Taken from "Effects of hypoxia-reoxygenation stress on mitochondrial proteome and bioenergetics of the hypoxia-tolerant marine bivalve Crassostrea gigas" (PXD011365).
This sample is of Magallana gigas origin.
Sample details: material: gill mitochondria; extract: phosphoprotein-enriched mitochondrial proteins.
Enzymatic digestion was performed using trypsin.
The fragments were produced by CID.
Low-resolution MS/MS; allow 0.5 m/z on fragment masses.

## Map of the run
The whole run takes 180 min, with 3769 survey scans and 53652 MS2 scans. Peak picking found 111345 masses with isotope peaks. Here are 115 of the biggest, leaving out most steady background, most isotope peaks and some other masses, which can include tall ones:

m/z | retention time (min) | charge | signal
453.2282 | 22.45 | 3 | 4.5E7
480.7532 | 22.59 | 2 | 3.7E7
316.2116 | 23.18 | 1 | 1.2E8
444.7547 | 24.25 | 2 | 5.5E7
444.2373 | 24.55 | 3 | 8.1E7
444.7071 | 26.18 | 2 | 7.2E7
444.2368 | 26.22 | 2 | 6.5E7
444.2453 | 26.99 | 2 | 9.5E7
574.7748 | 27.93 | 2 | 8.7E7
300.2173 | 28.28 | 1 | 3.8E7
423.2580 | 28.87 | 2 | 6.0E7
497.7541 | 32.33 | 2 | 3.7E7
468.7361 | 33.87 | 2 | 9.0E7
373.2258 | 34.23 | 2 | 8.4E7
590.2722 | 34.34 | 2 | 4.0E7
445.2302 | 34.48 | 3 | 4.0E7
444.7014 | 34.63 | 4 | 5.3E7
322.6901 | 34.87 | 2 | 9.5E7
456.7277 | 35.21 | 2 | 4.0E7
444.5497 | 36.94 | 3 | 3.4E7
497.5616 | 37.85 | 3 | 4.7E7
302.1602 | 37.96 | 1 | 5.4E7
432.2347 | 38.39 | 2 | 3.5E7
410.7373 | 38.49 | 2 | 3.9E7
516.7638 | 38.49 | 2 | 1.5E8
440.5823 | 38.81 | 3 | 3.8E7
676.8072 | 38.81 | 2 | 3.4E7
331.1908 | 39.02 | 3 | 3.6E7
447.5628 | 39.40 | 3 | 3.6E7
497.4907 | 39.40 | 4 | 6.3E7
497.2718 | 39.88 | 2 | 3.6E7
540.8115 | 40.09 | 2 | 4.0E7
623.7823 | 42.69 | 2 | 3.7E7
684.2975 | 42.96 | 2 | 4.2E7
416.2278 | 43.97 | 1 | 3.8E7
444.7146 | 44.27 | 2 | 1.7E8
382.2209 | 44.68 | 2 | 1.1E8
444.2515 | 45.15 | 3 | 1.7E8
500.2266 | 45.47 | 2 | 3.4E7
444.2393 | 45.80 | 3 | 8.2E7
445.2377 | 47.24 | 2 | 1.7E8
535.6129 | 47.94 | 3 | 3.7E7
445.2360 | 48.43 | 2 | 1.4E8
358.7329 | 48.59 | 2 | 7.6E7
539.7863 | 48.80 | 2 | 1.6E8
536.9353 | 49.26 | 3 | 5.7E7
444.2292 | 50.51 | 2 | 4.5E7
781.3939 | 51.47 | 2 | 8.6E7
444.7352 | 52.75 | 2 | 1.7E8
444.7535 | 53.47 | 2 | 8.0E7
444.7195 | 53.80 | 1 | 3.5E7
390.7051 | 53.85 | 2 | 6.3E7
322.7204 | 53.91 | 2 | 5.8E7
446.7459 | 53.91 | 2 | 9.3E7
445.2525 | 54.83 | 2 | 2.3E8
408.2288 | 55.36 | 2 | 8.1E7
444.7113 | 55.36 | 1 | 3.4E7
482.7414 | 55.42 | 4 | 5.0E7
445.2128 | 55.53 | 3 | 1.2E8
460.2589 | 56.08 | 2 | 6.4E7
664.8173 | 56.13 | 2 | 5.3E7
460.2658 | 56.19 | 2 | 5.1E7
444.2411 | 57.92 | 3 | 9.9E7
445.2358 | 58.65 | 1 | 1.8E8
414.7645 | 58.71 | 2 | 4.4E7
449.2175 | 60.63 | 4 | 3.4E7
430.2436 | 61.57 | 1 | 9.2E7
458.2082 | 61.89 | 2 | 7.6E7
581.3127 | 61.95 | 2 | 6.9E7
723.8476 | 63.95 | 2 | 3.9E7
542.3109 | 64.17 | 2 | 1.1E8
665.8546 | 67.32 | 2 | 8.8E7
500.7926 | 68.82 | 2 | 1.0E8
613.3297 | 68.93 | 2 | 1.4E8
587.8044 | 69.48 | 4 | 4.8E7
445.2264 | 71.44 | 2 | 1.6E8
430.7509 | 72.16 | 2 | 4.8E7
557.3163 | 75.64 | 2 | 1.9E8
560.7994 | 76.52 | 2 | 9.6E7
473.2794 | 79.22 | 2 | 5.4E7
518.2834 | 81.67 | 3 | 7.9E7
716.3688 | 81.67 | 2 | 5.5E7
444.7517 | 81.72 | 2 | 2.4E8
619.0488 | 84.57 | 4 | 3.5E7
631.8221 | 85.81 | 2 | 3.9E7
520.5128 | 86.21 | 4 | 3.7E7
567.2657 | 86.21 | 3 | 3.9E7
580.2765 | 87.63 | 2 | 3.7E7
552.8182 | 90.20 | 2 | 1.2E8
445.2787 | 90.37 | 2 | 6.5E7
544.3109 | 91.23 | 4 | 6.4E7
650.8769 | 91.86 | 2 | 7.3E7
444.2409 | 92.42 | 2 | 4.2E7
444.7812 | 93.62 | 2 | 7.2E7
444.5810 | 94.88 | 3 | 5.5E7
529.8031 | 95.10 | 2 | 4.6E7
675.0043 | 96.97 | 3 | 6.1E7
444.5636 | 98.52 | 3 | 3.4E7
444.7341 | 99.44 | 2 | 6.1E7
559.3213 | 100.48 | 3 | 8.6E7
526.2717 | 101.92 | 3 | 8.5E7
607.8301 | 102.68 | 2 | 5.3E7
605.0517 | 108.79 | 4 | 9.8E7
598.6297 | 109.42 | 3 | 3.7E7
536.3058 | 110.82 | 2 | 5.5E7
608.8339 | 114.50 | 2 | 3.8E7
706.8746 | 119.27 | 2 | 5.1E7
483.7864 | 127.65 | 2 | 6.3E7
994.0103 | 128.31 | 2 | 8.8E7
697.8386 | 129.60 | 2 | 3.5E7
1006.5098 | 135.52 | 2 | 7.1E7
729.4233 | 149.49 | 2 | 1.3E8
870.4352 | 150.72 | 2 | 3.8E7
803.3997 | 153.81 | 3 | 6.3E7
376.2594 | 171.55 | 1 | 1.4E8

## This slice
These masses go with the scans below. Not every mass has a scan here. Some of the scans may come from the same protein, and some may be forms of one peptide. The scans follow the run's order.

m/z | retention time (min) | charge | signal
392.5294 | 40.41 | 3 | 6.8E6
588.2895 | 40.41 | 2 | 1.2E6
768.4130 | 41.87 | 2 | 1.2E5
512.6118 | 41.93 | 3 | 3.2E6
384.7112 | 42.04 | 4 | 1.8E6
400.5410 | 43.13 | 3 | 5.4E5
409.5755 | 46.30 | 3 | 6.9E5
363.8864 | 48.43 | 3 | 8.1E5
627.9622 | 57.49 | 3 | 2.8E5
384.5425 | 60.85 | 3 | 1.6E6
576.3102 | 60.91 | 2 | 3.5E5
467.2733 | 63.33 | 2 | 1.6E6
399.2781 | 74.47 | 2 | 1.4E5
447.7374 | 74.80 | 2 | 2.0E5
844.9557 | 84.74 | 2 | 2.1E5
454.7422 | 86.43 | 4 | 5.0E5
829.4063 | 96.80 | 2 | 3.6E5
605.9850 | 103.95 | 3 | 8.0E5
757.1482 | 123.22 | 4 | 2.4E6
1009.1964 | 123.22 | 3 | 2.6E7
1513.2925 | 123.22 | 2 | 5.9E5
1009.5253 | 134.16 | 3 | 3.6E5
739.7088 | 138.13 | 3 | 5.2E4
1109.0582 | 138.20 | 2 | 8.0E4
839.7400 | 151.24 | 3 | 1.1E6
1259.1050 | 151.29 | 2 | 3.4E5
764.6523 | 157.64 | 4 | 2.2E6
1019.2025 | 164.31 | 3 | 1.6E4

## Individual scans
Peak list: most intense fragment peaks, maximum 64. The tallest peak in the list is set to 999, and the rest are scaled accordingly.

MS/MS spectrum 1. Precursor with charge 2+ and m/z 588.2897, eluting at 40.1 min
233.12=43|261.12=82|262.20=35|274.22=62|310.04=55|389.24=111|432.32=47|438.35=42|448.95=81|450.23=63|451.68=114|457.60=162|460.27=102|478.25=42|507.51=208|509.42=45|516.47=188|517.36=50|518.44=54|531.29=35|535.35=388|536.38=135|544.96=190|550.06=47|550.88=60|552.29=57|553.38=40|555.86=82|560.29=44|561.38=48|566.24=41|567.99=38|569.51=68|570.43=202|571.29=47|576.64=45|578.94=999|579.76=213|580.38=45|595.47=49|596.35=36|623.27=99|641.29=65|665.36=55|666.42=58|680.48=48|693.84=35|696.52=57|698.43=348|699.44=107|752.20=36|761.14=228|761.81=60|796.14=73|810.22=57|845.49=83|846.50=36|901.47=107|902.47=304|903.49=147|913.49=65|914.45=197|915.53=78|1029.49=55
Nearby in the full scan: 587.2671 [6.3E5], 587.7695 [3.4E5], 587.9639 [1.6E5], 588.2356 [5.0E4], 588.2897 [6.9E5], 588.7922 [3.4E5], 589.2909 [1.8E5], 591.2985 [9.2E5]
Peak annotations: 438.35: y3 +YKK, 535.35: y4 +P, 698.43: y5 +Y, 845.49: y6 +F, 902.47: y7 +G, 451.68: y7 2+, 516.47: y8 2+ +E, 544.96: y9 2+ +G, 274.22: b3 +SGE, 478.25: b5 +GF, 641.29: b6 +Y, 901.47: b8 +PY, 1029.49: b9 +K, 507.51: y8-H2O 2+, 460.27: b5-H2O, 623.27: b6-H2O, 450.23: a5, 578.94: precursor-H2O 2+, 536.38: y4 13C, 699.44: y5 13C, 846.50: y6 13C, 903.49: y7 13C
Potential peptides: {"SGEGFYPYKK": "very high, 99%"}
Protein: Hydroxyacyl-coenzyme A dehydrogenase, mitochondrial (CGI_10007699, K1PLM3, Magallana gigas)

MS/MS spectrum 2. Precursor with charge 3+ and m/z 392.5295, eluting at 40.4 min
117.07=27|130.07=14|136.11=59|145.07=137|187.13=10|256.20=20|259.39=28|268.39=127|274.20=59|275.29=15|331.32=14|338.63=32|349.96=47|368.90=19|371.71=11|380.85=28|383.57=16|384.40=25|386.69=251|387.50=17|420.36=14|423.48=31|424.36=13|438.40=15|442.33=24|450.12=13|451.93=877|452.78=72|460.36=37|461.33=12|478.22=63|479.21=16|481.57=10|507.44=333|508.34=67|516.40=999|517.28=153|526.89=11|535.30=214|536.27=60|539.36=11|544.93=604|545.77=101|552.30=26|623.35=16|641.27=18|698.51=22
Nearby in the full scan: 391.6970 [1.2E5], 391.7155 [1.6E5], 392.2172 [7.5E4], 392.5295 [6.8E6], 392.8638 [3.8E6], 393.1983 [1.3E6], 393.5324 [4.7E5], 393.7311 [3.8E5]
Same neutral mass as scan 1, at another charge and at about the same time. The peaks in common include scan 1's b3, b5, y4, y5, y7 2+, y8 2+ and y9 2+.
Peak annotations: 535.30: y4, 268.39: y4 2+, 698.51: y5 +Y, 349.96: y5 2+, 423.48: y6 2+ +F, 451.93: y7 2+ +G, 516.40: y8 2+ +E, 544.93: y9 2+ +G, 145.07: b2 +SG, 274.20: b3 +E, 478.22: b5 +GF, 507.44: y8-H2O 2+, 256.20: b3-H2O, 442.33: b8-H2O 2+, 117.07: a2, 386.69: precursor-H2O 3+, 136.11: Y immonium, 479.21: b5 13C, 536.27: y4 13C
Potential peptides: {"SGEGFYPYKK": "very high, 99%"}
Protein: Hydroxyacyl-coenzyme A dehydrogenase, mitochondrial (CGI_10007699, K1PLM3, Magallana gigas)

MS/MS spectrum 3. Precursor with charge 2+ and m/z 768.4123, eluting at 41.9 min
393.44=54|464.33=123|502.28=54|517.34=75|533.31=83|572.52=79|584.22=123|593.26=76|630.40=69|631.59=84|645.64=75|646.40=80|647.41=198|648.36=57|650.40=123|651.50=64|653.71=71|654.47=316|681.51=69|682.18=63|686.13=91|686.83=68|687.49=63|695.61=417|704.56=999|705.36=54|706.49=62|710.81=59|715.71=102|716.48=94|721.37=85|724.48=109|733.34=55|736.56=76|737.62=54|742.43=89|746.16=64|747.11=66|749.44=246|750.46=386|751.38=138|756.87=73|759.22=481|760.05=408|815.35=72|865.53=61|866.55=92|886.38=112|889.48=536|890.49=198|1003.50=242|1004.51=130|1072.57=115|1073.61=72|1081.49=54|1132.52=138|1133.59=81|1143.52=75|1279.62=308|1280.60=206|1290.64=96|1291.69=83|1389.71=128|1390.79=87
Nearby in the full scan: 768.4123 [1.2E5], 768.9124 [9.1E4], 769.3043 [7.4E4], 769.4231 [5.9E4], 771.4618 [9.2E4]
Peak annotations: 393.44: y3 +FVK, 464.33: y4 +A, 593.26: y5 +E, 650.40: y6 +G, 721.37: y7 +A, 889.48: y9 +PA, 1003.50: y10 +N, 502.28: y10 2+, 1132.52: y11 +E, 1279.62: y12 +F, 704.56: y13 2+ +K, 533.31: b4, 647.41: b5 +N, 815.35: b7 +PA, 886.38: b8 +A, 1072.57: b10 +GE, 1143.52: b11 +A, 1290.64: b12 +F, 1389.71: b13 +V, 630.40: b5-NH3, 695.61: b13 2+ or y13-H2O 2+, 759.22: precursor-H2O 2+, 648.36: b5 13C, 651.50: y6 13C, 890.49: y9 13C, 1004.51: y10 13C, 1073.61: b10 13C, 1133.59: y11 13C, 1280.60: y12 13C, 1291.69: b12 13C, 1390.79: b13 13C
Potential peptides: {"KKFENPAAGEAFVK": "very high, 99%"}
Protein: Hydroxyacyl-coenzyme A dehydrogenase, mitochondrial (CGI_10007699, K1PLM3, Magallana gigas)

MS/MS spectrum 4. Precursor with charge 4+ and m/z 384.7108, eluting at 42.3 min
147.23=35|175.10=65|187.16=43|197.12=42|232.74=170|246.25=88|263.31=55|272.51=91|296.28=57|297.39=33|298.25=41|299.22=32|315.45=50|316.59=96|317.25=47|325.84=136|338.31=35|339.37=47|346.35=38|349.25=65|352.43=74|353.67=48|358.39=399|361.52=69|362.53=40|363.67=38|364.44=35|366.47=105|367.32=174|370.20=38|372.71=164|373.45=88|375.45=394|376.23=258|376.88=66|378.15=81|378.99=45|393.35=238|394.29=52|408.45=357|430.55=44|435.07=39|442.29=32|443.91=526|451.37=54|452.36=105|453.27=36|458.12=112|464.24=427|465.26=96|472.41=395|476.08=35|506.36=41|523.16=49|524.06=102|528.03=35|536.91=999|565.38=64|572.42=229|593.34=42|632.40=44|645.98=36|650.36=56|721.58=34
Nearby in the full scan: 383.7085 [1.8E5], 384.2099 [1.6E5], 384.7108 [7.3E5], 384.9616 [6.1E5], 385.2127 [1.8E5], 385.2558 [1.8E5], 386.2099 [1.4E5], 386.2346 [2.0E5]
Same neutral mass as scan 3, at another charge and at about the same time. Shared peaks include that scan's y3, y4, y5, y6 and y7.
Peak annotations: 147.23: y1 +K, 246.25: y2 +V, 393.35: y3 +F, 464.24: y4 +A, 232.74: y4 2+, 593.34: y5 +E, 650.36: y6 +G, 325.84: y6 2+, 721.58: y7 +A, 372.71: b6 2+, 408.45: b7 2+ +A, 443.91: b8 2+ +A, 472.41: b9 2+ +G, 536.91: b10 2+ +E, 358.39: b10 3+, 572.42: b11 2+ +A, 394.29: y3 13C, 465.26: y4 13C
Potential peptides: {"KKFENPAAGEAFVK": "very high, 99%"}
Protein: Hydroxyacyl-coenzyme A dehydrogenase, mitochondrial (CGI_10007699, K1PLM3, Magallana gigas)

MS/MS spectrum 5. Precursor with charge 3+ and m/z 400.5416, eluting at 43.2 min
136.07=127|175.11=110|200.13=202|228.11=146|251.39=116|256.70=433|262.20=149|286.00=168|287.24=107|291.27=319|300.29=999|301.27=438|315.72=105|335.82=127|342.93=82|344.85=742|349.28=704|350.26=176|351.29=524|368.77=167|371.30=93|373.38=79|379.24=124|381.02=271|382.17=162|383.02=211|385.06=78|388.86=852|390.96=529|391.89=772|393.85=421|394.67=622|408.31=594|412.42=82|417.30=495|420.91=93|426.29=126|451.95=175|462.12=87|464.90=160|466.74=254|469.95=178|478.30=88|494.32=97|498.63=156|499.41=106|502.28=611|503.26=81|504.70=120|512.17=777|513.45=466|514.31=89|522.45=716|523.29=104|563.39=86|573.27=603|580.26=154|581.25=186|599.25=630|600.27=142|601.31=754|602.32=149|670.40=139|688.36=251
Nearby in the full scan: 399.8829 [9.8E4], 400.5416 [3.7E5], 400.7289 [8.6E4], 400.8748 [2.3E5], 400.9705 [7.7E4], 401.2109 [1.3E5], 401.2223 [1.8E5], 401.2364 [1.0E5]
Peak annotations: 175.11: y1 +R, 262.20: y2 +S, 349.28: y3 +S, 512.17: y4 +Y, 599.25: y5 +S, 300.29: y5 2+, 371.30: b3 +KLE, 502.28: b4 +M, 601.31: b5 +V, 688.36: b6 +S, 344.85: b6 2+, 426.29: b7 2+ +Y, 469.95: b8 2+ +S, 513.45: b9 2+ +S, 335.82: b6-H2O 2+, 394.67: precursor-H2O 3+, 136.07: Y immonium, 350.26: y3 13C, 503.26: b4 13C, 600.27: y5 13C, 602.32: b5 13C
Potential peptides: {"KLEMVSYSSR": "very high, 99%"}
Protein: Amine oxidase domain-containing protein (A0A8W8MJI3, Magallana gigas)

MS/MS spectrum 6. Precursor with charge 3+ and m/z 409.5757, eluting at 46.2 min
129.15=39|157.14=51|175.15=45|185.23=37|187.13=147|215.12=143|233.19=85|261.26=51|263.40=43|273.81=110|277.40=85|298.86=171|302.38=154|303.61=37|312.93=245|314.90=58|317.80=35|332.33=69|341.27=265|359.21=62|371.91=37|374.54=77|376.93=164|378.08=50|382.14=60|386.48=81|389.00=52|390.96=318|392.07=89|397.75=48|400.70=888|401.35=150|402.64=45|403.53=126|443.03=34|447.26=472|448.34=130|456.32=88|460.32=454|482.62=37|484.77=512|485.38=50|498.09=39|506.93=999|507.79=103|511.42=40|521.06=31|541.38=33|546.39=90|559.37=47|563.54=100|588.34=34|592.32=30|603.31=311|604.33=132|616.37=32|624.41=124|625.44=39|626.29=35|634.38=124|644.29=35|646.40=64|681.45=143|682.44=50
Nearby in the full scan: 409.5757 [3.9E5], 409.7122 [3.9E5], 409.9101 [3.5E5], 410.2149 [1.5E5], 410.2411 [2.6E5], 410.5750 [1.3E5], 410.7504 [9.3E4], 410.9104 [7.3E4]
Peak annotations: 447.26: y4, 546.39: y5 +V, 273.81: y5 2+, 603.31: y6 +G, 302.38: y6 2+, 386.48: y8 2+ +PA, 506.93: y10 2+ +KI, 563.54: y11 2+ +L, 215.12: b2 +TL, 456.32: b4 +KI, 277.40: b5 2+ +P, 624.41: b6 +A, 312.93: b6 2+, 681.45: b7 +G, 341.27: b7 2+, 390.96: b8 2+ +V, 129.15: y1-H2O, 187.13: a2 or y2-NH3, 604.33: y6 13C, 625.44: b6 13C, 682.44: b7 13C
Potential peptides: {"TLKIPAGVDQGK": "very high, 99%"}
Protein: SHSP domain-containing protein (A0A8W8JQ81, Magallana gigas)

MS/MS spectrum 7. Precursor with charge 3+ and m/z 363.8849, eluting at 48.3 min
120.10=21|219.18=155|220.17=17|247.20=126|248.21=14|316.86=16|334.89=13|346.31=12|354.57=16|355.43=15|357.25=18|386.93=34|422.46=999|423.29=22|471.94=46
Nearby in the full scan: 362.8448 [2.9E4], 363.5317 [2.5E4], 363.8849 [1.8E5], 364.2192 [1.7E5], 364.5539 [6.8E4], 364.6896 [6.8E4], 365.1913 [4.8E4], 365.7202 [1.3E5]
Peak annotations: 386.93: y6 2+, 422.46: y7 2+ +A, 471.94: y8 2+ +V, 247.20: b2 +FV, 219.18: a2
Potential peptides: {"FVAIENIKR": "high, 90%"}
Protein: Amine oxidase domain-containing protein (A0A8W8MJI3, Magallana gigas)

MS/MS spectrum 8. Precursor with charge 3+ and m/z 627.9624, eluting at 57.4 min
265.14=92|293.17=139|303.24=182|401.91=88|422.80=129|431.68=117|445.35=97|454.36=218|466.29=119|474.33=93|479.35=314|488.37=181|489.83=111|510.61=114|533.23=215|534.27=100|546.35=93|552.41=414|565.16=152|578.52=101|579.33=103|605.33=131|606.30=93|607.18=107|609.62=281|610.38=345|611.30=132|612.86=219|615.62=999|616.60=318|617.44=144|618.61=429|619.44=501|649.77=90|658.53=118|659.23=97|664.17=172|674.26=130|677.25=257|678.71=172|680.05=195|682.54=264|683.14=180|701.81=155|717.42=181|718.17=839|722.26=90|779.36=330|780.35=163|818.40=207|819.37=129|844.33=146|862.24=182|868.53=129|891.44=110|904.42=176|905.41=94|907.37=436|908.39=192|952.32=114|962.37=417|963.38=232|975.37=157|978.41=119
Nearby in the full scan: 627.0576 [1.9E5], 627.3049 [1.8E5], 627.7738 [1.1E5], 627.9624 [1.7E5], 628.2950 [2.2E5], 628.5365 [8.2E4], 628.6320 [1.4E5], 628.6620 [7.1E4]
Peak annotations: 565.16: y5, 664.17: y6 +V, 779.36: y7 +D, 907.37: y8 +Q, 454.36: y8 2+, 818.40: y15 2+, 862.24: b8, 431.68: b8 2+, 975.37: b9 +I, 488.37: b9 2+, 552.41: b10 2+ +Q, 659.23: b12 2+ +DV, 479.35: b9-H2O 2+, 780.35: y7 13C, 908.39: y8 13C
Potential peptides: {"M(+15.99)VERGDASIQDVDTAMK": "high, 90%"}
Protein: Hydroxyacyl-coenzyme A dehydrogenase, mitochondrial (CGI_10007699, K1PLM3, Magallana gigas)

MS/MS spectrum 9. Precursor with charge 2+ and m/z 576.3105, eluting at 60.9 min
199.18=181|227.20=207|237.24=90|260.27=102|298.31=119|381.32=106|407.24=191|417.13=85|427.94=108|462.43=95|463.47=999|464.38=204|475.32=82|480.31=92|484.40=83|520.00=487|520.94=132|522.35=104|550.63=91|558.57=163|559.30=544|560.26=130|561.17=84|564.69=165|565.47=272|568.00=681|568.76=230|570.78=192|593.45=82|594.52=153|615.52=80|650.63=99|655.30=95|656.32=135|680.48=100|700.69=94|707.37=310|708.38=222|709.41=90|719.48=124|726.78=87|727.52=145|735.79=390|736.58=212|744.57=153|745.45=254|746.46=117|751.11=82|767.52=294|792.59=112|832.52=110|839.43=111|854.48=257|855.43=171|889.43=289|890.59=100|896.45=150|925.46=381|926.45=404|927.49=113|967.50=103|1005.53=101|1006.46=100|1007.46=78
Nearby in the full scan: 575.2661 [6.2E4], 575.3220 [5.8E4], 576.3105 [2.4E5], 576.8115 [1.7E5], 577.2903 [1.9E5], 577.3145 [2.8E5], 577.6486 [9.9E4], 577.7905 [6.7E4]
Peak annotations: 407.24: y3 +MEK, 522.35: y4 +D, 707.37: y6 +GK, 854.48: y7 +F, 427.94: y7 2+, 925.46: y8 +A, 463.47: y8 2+, 520.00: y9 2+ +L, 227.20: b2 +LL, 298.31: b3 +A, 745.45: b7, 1005.53: b9 +ME, 484.40: b5-H2O, 727.52: b7-H2O, 199.18: a2, 746.46: b7 13C, 855.43: y7 13C
Potential peptides: {"LLAFGKDMEK": "very high, 99%"}
Protein: Hydroxyacyl-coenzyme A dehydrogenase, mitochondrial (CGI_10007699, K1PLM3, Magallana gigas)

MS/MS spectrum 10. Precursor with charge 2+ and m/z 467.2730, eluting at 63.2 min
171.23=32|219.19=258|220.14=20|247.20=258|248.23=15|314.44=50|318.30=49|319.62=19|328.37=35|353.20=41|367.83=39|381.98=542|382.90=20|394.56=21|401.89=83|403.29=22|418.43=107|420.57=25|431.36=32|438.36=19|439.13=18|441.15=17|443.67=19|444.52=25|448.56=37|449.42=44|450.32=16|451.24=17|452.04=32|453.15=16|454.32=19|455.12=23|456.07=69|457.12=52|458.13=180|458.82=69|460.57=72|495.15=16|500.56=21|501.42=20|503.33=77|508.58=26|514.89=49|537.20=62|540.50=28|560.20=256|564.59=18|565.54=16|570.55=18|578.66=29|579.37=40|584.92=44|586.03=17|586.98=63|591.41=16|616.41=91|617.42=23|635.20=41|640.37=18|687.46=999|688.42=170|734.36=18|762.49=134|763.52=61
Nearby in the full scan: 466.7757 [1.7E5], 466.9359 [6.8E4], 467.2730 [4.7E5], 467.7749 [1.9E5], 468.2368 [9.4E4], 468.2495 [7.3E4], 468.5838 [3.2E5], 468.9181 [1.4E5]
Peak annotations: 503.33: y4, 616.41: y5 +I, 687.46: y6 +A, 247.20: b2 +FV, 318.30: b3 +A, 431.36: b4 +I, 219.19: a2, 403.29: a4, 458.13: precursor-H2O 2+, 617.42: y5 13C, 688.42: y6 13C
Potential peptides: {"FVAIENIK": "high, 90%"}
Protein: Amine oxidase domain-containing protein (A0A8W8MJI3, Magallana gigas)

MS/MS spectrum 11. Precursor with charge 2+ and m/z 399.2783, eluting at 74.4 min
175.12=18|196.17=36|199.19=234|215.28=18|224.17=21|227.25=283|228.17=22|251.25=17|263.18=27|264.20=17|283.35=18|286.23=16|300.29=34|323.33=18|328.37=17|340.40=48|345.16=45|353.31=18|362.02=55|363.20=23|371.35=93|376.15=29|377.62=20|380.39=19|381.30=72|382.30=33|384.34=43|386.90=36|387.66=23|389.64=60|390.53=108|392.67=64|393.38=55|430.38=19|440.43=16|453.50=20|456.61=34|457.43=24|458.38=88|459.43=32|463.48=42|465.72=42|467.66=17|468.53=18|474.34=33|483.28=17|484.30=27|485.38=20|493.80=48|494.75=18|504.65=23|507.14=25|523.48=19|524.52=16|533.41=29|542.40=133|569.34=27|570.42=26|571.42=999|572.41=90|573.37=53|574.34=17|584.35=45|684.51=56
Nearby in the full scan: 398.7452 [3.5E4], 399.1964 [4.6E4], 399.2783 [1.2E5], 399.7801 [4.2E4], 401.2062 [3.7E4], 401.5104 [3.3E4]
Peak annotations: 458.38: y4, 571.42: y5 +L, 684.51: y6 +L, 227.25: b2 +IL, 340.40: b3 +L, 199.19: a2, 390.53: precursor-H2O 2+, 459.43: y4 13C, 572.41: y5 13C
Potential peptides: {"ILLLPTK": "high, 85%"}
Protein: Synaptotagmin-14 (CGI_10006288, K1QRG1, Magallana gigas)

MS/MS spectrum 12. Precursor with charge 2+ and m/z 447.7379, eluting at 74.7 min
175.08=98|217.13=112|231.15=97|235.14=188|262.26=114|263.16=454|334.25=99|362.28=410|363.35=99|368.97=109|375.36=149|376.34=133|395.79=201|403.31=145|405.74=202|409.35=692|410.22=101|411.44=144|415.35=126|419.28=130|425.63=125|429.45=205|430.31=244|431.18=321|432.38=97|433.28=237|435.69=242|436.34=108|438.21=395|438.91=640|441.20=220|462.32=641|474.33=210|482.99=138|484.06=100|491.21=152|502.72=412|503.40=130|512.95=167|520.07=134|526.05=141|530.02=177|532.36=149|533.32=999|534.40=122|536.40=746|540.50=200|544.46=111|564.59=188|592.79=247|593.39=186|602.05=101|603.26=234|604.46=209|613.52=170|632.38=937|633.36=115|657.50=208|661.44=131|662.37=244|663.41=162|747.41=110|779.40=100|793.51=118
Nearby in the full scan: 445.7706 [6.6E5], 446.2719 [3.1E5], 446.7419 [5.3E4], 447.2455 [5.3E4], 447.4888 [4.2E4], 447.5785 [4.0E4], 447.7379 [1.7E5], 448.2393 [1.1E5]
Peak annotations: 175.08: y1 +R, 262.26: y2 +S, 375.36: y3 +L, 462.32: y4 +S, 533.32: y5 +A, 632.38: y6 +V, 747.41: y7 +D, 263.16: b2 +FD, 362.28: b3 +V, 433.28: b4 +A, 235.14: a2, 334.25: a3, 438.91: precursor-H2O 2+, 363.35: b3 13C, 534.40: y5 13C
Potential peptides: {"FDVASLSR": "very high, 99%"}
Protein: Synaptotagmin-14 (CGI_10006288, K1QRG1, Magallana gigas)

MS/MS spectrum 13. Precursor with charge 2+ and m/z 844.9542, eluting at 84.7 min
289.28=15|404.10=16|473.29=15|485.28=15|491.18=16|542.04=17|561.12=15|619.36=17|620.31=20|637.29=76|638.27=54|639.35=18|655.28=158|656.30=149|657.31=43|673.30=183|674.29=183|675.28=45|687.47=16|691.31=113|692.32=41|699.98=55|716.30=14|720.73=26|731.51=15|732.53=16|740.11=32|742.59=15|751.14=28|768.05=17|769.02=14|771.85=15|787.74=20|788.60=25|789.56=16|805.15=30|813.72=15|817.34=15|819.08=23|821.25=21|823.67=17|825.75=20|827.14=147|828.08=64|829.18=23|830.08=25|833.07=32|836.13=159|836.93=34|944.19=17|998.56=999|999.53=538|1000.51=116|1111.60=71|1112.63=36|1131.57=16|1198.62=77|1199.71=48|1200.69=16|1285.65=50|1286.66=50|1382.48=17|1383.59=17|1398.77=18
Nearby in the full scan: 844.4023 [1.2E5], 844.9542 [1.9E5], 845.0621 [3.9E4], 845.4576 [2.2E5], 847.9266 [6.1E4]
Peak annotations: 998.56: y10, 1111.60: y11 +I, 1198.62: y12 +S, 1285.65: y13 +S, 691.31: b7, 673.30: b7-H2O, 836.13: precursor-H2O 2+, 692.32: b7 13C, 999.53: y10 13C, 1112.63: y11 13C, 1199.71: y12 13C, 1286.66: y13 13C
Potential peptides: {"TSNTSSIPITDIAVAAK": "very high, 99%"}
Protein: Hydroxyacyl-coenzyme A dehydrogenase, mitochondrial (CGI_10007699, K1PLM3, Magallana gigas)

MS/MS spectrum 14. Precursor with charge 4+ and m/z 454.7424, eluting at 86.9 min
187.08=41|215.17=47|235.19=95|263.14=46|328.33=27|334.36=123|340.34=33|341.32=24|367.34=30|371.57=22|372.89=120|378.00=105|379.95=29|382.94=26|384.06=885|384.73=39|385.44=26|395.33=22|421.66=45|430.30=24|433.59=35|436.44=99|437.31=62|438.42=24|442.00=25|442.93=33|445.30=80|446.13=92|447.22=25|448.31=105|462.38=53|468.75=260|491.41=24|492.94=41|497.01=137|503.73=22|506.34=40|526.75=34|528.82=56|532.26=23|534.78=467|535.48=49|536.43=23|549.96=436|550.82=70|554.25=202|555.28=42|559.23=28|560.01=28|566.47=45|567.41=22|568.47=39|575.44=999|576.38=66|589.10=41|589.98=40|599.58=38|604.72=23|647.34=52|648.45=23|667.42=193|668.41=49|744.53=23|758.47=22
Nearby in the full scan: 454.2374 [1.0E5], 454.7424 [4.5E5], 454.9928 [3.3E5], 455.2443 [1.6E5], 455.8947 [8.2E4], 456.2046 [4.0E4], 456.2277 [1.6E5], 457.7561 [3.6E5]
Peak annotations: 235.19: y4 2+, 575.44: y10 2+, 384.06: y10 3+, 497.01: y13 3+ +PEL, 534.78: y14 3+ +L, 215.17: b2 +DV, 328.33: b3 +L, 554.25: b5 +PE, 667.42: b6 +L, 334.36: b6 2+, 555.28: b5 13C, 668.41: b6 13C
Potential peptides: {"DVLPELPEPDEIKGHK": "very high, 99%"}
Protein: Amine oxidase domain-containing protein (A0A8W8MJI3, Magallana gigas)

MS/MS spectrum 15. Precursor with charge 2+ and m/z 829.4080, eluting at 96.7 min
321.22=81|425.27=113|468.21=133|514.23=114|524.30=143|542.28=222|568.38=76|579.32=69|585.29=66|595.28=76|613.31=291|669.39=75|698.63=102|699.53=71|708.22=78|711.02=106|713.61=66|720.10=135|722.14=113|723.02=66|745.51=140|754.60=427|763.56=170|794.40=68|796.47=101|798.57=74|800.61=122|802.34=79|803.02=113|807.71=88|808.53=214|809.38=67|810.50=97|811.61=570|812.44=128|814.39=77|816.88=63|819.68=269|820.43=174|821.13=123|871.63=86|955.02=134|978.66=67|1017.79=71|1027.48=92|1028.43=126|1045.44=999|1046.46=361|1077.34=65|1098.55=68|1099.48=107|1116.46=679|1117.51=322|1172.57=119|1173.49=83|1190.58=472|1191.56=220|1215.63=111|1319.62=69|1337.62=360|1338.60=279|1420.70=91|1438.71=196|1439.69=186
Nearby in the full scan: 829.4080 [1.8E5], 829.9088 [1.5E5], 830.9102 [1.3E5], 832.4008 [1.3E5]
Peak annotations: 321.22: y3 +TSN, 468.21: y4 +F, 1045.44: y9, 1116.46: y10 +A, 1215.63: y11 +V, 708.22: y13 2+ +EA, 542.28: b5, 613.31: b6 +A, 1190.58: b11, 1337.62: b12 +F, 669.39: b12 2+, 1438.71: b13 +T, 720.10: b13 2+, 763.56: b14 2+ +S, 802.34: y7-NH3, 1027.48: y9-H2O, 1028.43: y9-NH3, 1098.55: y10-H2O, 1099.48: y10-NH3, 425.27: b4-H2O, 524.30: b5-H2O, 595.28: b6-H2O, 1172.57: b11-H2O, 1319.62: b12-H2O, 1420.70: b13-H2O, 514.23: a5, 585.29: a6, 1046.46: y9 13C, 1117.51: y10 13C, 1173.49: b11-H2O 13C, 1191.56: b11 13C, 1338.60: b12 13C, 1439.69: b13 13C
Potential peptides: {"ELEAVAPEHTIFTSN": "very high, 99%"}
Protein: Hydroxyacyl-coenzyme A dehydrogenase, mitochondrial (CGI_10007699, K1PLM3, Magallana gigas)

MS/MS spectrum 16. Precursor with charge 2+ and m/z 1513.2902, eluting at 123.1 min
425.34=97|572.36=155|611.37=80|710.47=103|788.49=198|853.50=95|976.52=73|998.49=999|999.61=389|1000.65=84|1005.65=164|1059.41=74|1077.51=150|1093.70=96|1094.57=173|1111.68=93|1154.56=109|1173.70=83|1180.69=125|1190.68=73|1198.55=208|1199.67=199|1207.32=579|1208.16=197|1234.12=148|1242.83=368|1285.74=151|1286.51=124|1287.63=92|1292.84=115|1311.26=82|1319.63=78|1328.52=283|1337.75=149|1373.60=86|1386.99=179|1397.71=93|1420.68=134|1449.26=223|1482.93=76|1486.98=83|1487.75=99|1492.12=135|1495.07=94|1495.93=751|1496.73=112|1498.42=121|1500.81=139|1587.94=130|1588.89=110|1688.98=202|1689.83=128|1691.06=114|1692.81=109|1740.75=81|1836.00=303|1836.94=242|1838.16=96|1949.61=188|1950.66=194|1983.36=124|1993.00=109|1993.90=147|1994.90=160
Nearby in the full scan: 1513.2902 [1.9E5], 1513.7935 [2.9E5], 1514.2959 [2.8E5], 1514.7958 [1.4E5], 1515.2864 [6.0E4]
Against scan 13, this peptide measures about 1336.67 Da heavier. The peaks in common include that scan's y10, y11 and y13.
Peak annotations: 572.36: y6, 788.49: y8 +TD, 998.49: y10 +PI, 1111.68: y11 +I, 1285.74: y13 +SS, 1500.81: y15 +NT, 1587.94: y16 +S, 1688.98: y17 +T, 1836.00: y18 +F, 1207.32: y23 2+, 1242.83: y24 2+ +A, 1449.26: y28 2+, 710.47: b7, 976.52: b9 +EH, 1077.51: b10 +T, 1190.68: b11 +I, 1337.75: b12 +F, 1740.75: b16, 1093.70: y11-H2O, 1180.69: y12-H2O, 1482.93: y15-H2O, 425.34: b4-H2O, 1059.41: b10-H2O, 1319.63: b12-H2O, 1420.68: b13-H2O, 1094.57: y11-NH3 or y21 2+, 999.61: y10 13C, 1588.89: y16 13C, 1689.83: y17 13C, 1836.94: y18 13C
Potential peptides: {"ELEAVAPEHTIFTSNTSSIPITDIAVAAK": "very high, 99%"}
Protein: Hydroxyacyl-coenzyme A dehydrogenase, mitochondrial (CGI_10007699, K1PLM3, Magallana gigas)

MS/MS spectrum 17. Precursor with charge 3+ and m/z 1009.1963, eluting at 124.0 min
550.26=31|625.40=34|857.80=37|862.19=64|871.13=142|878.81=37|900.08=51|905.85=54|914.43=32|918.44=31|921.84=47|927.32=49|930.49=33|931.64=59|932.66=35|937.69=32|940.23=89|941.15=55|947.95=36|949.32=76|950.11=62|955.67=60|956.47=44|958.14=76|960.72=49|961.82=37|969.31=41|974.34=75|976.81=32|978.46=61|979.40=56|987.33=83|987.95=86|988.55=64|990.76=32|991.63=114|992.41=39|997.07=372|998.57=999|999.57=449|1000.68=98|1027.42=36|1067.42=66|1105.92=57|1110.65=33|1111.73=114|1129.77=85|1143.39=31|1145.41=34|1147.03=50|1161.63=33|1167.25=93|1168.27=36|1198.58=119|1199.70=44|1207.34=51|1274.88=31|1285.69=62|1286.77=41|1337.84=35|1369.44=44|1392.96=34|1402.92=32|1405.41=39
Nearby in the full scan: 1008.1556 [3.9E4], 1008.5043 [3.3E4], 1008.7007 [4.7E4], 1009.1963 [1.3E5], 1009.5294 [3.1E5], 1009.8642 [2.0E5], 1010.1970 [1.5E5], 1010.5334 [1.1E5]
Same neutral mass as scan 16, at another charge. Shared peaks include that scan's y10, y11, y13 and y23 2+.
Peak annotations: 998.57: y10, 1111.73: y11 +I, 1198.58: y12 +S, 1285.69: y13 +S, 918.44: y18 2+, 1207.34: y23 2+, 871.13: b16 2+, 914.43: b17 2+ +S, 999.57: y10 13C, 1199.70: y12 13C, 1286.77: y13 13C
Potential peptides: {"ELEAVAPEHTIFTSNTSSIPITDIAVAAK": "high, 90%"}
Protein: Hydroxyacyl-coenzyme A dehydrogenase, mitochondrial (CGI_10007699, K1PLM3, Magallana gigas)

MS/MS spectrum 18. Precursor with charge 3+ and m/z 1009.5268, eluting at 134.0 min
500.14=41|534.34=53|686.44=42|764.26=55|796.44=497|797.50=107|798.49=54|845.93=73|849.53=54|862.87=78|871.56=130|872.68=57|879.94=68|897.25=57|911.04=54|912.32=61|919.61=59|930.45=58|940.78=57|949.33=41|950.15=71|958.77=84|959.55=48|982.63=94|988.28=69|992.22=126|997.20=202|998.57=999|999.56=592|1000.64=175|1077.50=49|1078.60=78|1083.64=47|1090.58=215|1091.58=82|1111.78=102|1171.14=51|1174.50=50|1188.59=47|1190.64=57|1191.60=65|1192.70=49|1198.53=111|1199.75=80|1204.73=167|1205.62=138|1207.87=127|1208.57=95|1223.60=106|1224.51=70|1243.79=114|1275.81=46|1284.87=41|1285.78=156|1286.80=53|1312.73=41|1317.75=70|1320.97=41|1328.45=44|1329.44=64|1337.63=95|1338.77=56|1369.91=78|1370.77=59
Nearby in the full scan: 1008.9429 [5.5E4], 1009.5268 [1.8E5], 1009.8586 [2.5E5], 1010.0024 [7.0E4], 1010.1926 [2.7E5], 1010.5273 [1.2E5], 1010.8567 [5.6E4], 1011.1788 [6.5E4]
Relative to scan 17, the neutral mass is about 0.99 Da heavier. Recurring here: that scan's b16 2+, y10, y11 and y13.
Peak annotations: 998.57: y10, 1111.78: y11 +I, 1285.78: y13 +SS, 1207.87: y23 2+, 1328.45: y26 2+ +AVA, 1077.50: b10, 1190.64: b11 +I, 1337.63: b12 +F, 871.56: b16 2+, 958.77: b18 2+ +SS, 1198.53: y12 or y23-H2O 2+, 999.56: y10 13C, 1286.80: y13 13C, 1338.77: b12 13C
Potential peptides: {"ELEAVAPEHTIFTSN(+0.98)TSSIPITDIAVAAK": "moderate, 65%"}
Protein: Hydroxyacyl-coenzyme A dehydrogenase, mitochondrial (CGI_10007699, K1PLM3, Magallana gigas), if the peptide is right

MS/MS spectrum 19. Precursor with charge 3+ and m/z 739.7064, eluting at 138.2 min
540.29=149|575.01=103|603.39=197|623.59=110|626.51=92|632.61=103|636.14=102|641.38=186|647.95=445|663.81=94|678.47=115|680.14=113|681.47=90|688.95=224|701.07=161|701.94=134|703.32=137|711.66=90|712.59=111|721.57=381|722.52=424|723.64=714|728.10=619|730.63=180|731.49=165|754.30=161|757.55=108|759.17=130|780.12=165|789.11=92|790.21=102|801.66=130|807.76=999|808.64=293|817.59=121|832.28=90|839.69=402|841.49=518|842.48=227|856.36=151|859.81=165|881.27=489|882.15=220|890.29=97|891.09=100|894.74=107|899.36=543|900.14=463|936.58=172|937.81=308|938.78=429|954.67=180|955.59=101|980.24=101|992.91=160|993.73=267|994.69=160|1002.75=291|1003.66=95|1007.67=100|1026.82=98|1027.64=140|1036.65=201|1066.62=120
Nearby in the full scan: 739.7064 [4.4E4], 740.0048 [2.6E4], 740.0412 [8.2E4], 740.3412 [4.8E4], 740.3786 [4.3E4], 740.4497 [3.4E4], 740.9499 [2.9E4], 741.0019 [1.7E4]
Peak annotations: 540.29: y4, 641.38: y5 +T, 754.30: y6 +I, 841.49: y7 +S, 801.66: y14 2+, 899.36: y16 2+ +PV, 632.61: b12 2+, 688.95: b13 2+ +I, 789.11: b15 2+ +SI, 839.69: b16 2+ +T, 723.64: b14-H2O 2+, 623.59: y10 2+ or b12-H2O 2+, 954.67: y8 or b18 2+, 842.48: y7 13C
Potential peptides: {"ANSFPVDLGAQYISITETYK": "high, 90%"}
Protein: Amine oxidase domain-containing protein (A0A8W8MJI3, Magallana gigas)

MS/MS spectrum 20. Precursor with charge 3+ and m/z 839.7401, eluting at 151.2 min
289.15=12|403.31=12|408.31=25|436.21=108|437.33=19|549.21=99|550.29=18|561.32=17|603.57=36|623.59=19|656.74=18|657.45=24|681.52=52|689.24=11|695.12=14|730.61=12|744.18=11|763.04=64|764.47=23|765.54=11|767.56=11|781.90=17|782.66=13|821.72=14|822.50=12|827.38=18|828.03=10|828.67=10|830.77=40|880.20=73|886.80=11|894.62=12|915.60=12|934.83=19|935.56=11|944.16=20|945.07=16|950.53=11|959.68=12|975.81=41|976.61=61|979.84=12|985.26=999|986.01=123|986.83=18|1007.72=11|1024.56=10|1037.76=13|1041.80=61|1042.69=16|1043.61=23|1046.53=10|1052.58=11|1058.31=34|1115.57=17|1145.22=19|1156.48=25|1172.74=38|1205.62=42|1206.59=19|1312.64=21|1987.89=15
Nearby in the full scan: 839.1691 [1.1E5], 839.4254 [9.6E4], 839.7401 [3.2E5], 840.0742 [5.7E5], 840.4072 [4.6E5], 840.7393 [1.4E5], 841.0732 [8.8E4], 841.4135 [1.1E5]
Peak annotations: 1205.62: y11, 603.57: y11 2+, 681.52: y12 2+ +R, 763.04: y13 2+ +Y, 880.20: y15 2+ +SF, 985.26: y17 2+ +PI, 1041.80: y18 2+ +L, 1172.74: y20 2+ +DF, 436.21: b3 +(+42.01)-MDF, 549.21: b4 +L, 1156.48: b9, 1312.64: b10 +R, 1058.31: b18 2+, 437.33: b3 13C, 550.29: b4 13C, 1206.59: y11 13C
Potential peptides: {"(+42.01)-MDFLPISFYRPGYQAQGTPMR": "very high, 99%"}
Protein: SHSP domain-containing protein (A0A8W8JQ81, Magallana gigas)

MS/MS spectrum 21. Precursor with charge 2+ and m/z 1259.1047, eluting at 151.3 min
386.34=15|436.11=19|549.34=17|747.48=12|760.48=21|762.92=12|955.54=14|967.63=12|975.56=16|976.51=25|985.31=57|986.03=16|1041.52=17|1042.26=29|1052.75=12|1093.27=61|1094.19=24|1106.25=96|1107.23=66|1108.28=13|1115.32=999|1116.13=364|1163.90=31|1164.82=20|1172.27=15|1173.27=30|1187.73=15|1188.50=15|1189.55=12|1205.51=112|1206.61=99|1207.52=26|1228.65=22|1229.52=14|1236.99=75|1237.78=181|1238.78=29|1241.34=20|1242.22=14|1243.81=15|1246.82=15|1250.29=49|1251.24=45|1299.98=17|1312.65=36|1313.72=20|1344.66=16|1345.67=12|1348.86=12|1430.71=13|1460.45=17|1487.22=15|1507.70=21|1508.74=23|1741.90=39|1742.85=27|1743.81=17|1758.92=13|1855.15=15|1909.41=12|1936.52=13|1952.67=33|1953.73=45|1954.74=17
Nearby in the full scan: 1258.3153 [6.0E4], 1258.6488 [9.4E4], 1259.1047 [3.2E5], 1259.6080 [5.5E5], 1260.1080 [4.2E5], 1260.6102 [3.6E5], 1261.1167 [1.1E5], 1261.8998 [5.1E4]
Same neutral mass as scan 20, in a different charge state and at about the same time. The peaks in common include scan 20's b10, y11 and y17 2+.
Peak annotations: 760.48: y7, 1205.51: y11, 985.31: y17 2+, 1115.32: y19 2+ +FL, 1312.65: b10, 1507.70: y13-NH3, 1741.90: y15-NH3, 1106.25: y19-H2O 2+, 1250.29: precursor-H2O 2+, 1206.61: y11 13C, 1313.72: b10 13C, 1508.74: y13-NH3 13C, 1742.85: y15-NH3 13C
Potential peptides: {"(+42.01)-MDFLPISFYRPGYQAQGTPMR": "very high, 99%"}
Protein: SHSP domain-containing protein (A0A8W8JQ81, Magallana gigas)

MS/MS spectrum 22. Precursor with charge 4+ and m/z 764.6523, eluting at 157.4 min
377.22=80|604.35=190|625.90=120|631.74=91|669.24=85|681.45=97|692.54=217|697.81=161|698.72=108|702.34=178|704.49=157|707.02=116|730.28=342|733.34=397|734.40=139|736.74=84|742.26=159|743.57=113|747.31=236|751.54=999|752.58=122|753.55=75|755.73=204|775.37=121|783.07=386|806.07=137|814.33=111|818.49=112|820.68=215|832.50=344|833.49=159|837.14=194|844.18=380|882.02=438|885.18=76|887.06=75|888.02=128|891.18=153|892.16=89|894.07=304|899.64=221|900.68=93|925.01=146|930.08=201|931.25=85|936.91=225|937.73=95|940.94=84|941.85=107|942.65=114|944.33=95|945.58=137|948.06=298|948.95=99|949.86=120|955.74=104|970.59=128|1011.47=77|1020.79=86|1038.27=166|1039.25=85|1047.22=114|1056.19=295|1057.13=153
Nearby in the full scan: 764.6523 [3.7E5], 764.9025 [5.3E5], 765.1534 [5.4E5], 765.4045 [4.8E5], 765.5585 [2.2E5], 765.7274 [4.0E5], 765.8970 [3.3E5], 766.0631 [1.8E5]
Peak annotations: nothing assigned
Potential peptides: no peptide assigned

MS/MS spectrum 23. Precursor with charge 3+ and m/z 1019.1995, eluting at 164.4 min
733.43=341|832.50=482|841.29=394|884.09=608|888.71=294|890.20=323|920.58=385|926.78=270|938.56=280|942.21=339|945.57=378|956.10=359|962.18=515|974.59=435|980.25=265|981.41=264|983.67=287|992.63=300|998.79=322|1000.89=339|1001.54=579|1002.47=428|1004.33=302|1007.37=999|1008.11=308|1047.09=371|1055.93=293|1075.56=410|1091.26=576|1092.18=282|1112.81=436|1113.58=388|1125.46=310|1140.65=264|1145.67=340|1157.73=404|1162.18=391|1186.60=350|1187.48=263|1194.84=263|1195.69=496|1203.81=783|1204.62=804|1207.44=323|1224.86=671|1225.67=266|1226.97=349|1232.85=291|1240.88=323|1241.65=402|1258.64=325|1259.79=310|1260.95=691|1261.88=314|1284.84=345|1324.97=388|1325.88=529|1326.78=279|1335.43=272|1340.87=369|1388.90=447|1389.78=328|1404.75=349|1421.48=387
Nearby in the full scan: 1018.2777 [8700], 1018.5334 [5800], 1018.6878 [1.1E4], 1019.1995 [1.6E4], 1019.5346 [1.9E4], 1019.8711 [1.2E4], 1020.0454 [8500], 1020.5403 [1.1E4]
Peak annotations: 733.43: y6, 832.50: y7 +V, 945.57: y8 +I, 1258.64: y11 +IEA, 1232.85: b12, 1055.93: b20 2+, 1112.81: b21 2+ +I, 1162.18: b22 2+ +V, 1226.97: b23 2+ +E, 1404.75: b26 2+ +NLE, 956.10: y17 2+ or b18 2+, 1145.67: y10 or b11, 1259.79: y11 13C
Potential peptides: {"ISTATSPITC(+71.04)VSHTDLVIEAIVENLETK": "very low, 30%"}
Protein: Hydroxyacyl-coenzyme A dehydrogenase, mitochondrial (CGI_10007699, K1PLM3, Magallana gigas), if the peptide is right

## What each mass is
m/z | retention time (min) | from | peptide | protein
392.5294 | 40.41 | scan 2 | SGEGFYPYKK | Hydroxyacyl-coenzyme A dehydrogenase, mitochondrial (K1PLM3)
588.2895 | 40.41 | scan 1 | SGEGFYPYKK | Hydroxyacyl-coenzyme A dehydrogenase, mitochondrial (K1PLM3)
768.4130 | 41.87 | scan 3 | KKFENPAAGEAFVK | Hydroxyacyl-coenzyme A dehydrogenase, mitochondrial (K1PLM3)
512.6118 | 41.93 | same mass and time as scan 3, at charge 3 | KKFENPAAGEAFVK | Hydroxyacyl-coenzyme A dehydrogenase, mitochondrial (K1PLM3)
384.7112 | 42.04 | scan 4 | KKFENPAAGEAFVK | Hydroxyacyl-coenzyme A dehydrogenase, mitochondrial (K1PLM3)
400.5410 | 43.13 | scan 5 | KLEMVSYSSR | Amine oxidase domain-containing protein (A0A8W8MJI3)
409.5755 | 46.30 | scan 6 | TLKIPAGVDQGK | SHSP domain-containing protein (A0A8W8JQ81)
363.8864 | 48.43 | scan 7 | FVAIENIKR | Amine oxidase domain-containing protein (A0A8W8MJI3)
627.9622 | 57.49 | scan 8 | M(+15.99)VERGDASIQDVDTAMK | Hydroxyacyl-coenzyme A dehydrogenase, mitochondrial (K1PLM3)
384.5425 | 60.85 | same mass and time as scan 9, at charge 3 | LLAFGKDMEK | Hydroxyacyl-coenzyme A dehydrogenase, mitochondrial (K1PLM3)
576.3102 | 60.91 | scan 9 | LLAFGKDMEK | Hydroxyacyl-coenzyme A dehydrogenase, mitochondrial (K1PLM3)
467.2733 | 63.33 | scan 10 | FVAIENIK | Amine oxidase domain-containing protein (A0A8W8MJI3)
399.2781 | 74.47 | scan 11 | ILLLPTK | Synaptotagmin-14 (K1QRG1)
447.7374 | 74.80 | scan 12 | FDVASLSR | Synaptotagmin-14 (K1QRG1)
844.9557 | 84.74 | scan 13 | TSNTSSIPITDIAVAAK | Hydroxyacyl-coenzyme A dehydrogenase, mitochondrial (K1PLM3)
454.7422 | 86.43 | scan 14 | DVLPELPEPDEIKGHK | Amine oxidase domain-containing protein (A0A8W8MJI3)
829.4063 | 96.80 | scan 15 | ELEAVAPEHTIFTSN | Hydroxyacyl-coenzyme A dehydrogenase, mitochondrial (K1PLM3)
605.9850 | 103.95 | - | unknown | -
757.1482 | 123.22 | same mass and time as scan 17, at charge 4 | ELEAVAPEHTIFTSNTSSIPITDIAVAAK | Hydroxyacyl-coenzyme A dehydrogenase, mitochondrial (K1PLM3)
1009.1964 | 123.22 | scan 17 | ELEAVAPEHTIFTSNTSSIPITDIAVAAK | Hydroxyacyl-coenzyme A dehydrogenase, mitochondrial (K1PLM3)
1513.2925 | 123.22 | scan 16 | ELEAVAPEHTIFTSNTSSIPITDIAVAAK | Hydroxyacyl-coenzyme A dehydrogenase, mitochondrial (K1PLM3)
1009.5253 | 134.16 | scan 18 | ELEAVAPEHTIFTSN(+0.98)TSSIPITDIAVAAK (uncertain) | Hydroxyacyl-coenzyme A dehydrogenase, mitochondrial (K1PLM3), if the peptide is right
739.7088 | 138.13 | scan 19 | ANSFPVDLGAQYISITETYK | Amine oxidase domain-containing protein (A0A8W8MJI3)
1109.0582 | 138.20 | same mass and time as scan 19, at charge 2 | ANSFPVDLGAQYISITETYK | Amine oxidase domain-containing protein (A0A8W8MJI3)
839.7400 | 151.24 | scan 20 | (+42.01)-MDFLPISFYRPGYQAQGTPMR | SHSP domain-containing protein (A0A8W8JQ81)
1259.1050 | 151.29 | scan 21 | (+42.01)-MDFLPISFYRPGYQAQGTPMR | SHSP domain-containing protein (A0A8W8JQ81)
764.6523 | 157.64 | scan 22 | unknown | -
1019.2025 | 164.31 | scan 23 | ISTATSPITC(+71.04)VSHTDLVIEAIVENLETK (only a guess) | Hydroxyacyl-coenzyme A dehydrogenase, mitochondrial (K1PLM3), if the peptide is right

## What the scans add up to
- Scans 1, 2, 3, 4, 8, 9, 13, 15, 16 and 17: 7 peptides of Hydroxyacyl-coenzyme A dehydrogenase, mitochondrial (CGI_10007699, K1PLM3, Magallana gigas). These scans cover residues 75-88, 127-155, 191-200, 227-243 and 300-309 of its 309 residues. Scans 18 and 23 may belong here too.
- Scans 5, 7, 10, 14 and 19: 5 peptides of Amine oxidase domain-containing protein (A0A8W8MJI3, Magallana gigas). These scans cover residues 55-74, 191-200, 230-238 and 279-294 of its 355 residues.
- Scans 6, 20 and 21: 2 peptides of SHSP domain-containing protein (A0A8W8JQ81, Magallana gigas). These scans cover residues 1-21 and 97-108 of its 217 residues.
- Scans 11 and 12: 2 peptides of Synaptotagmin-14 (CGI_10006288, K1QRG1, Magallana gigas). These scans cover residues 294-300 and 386-393 of its 547 residues.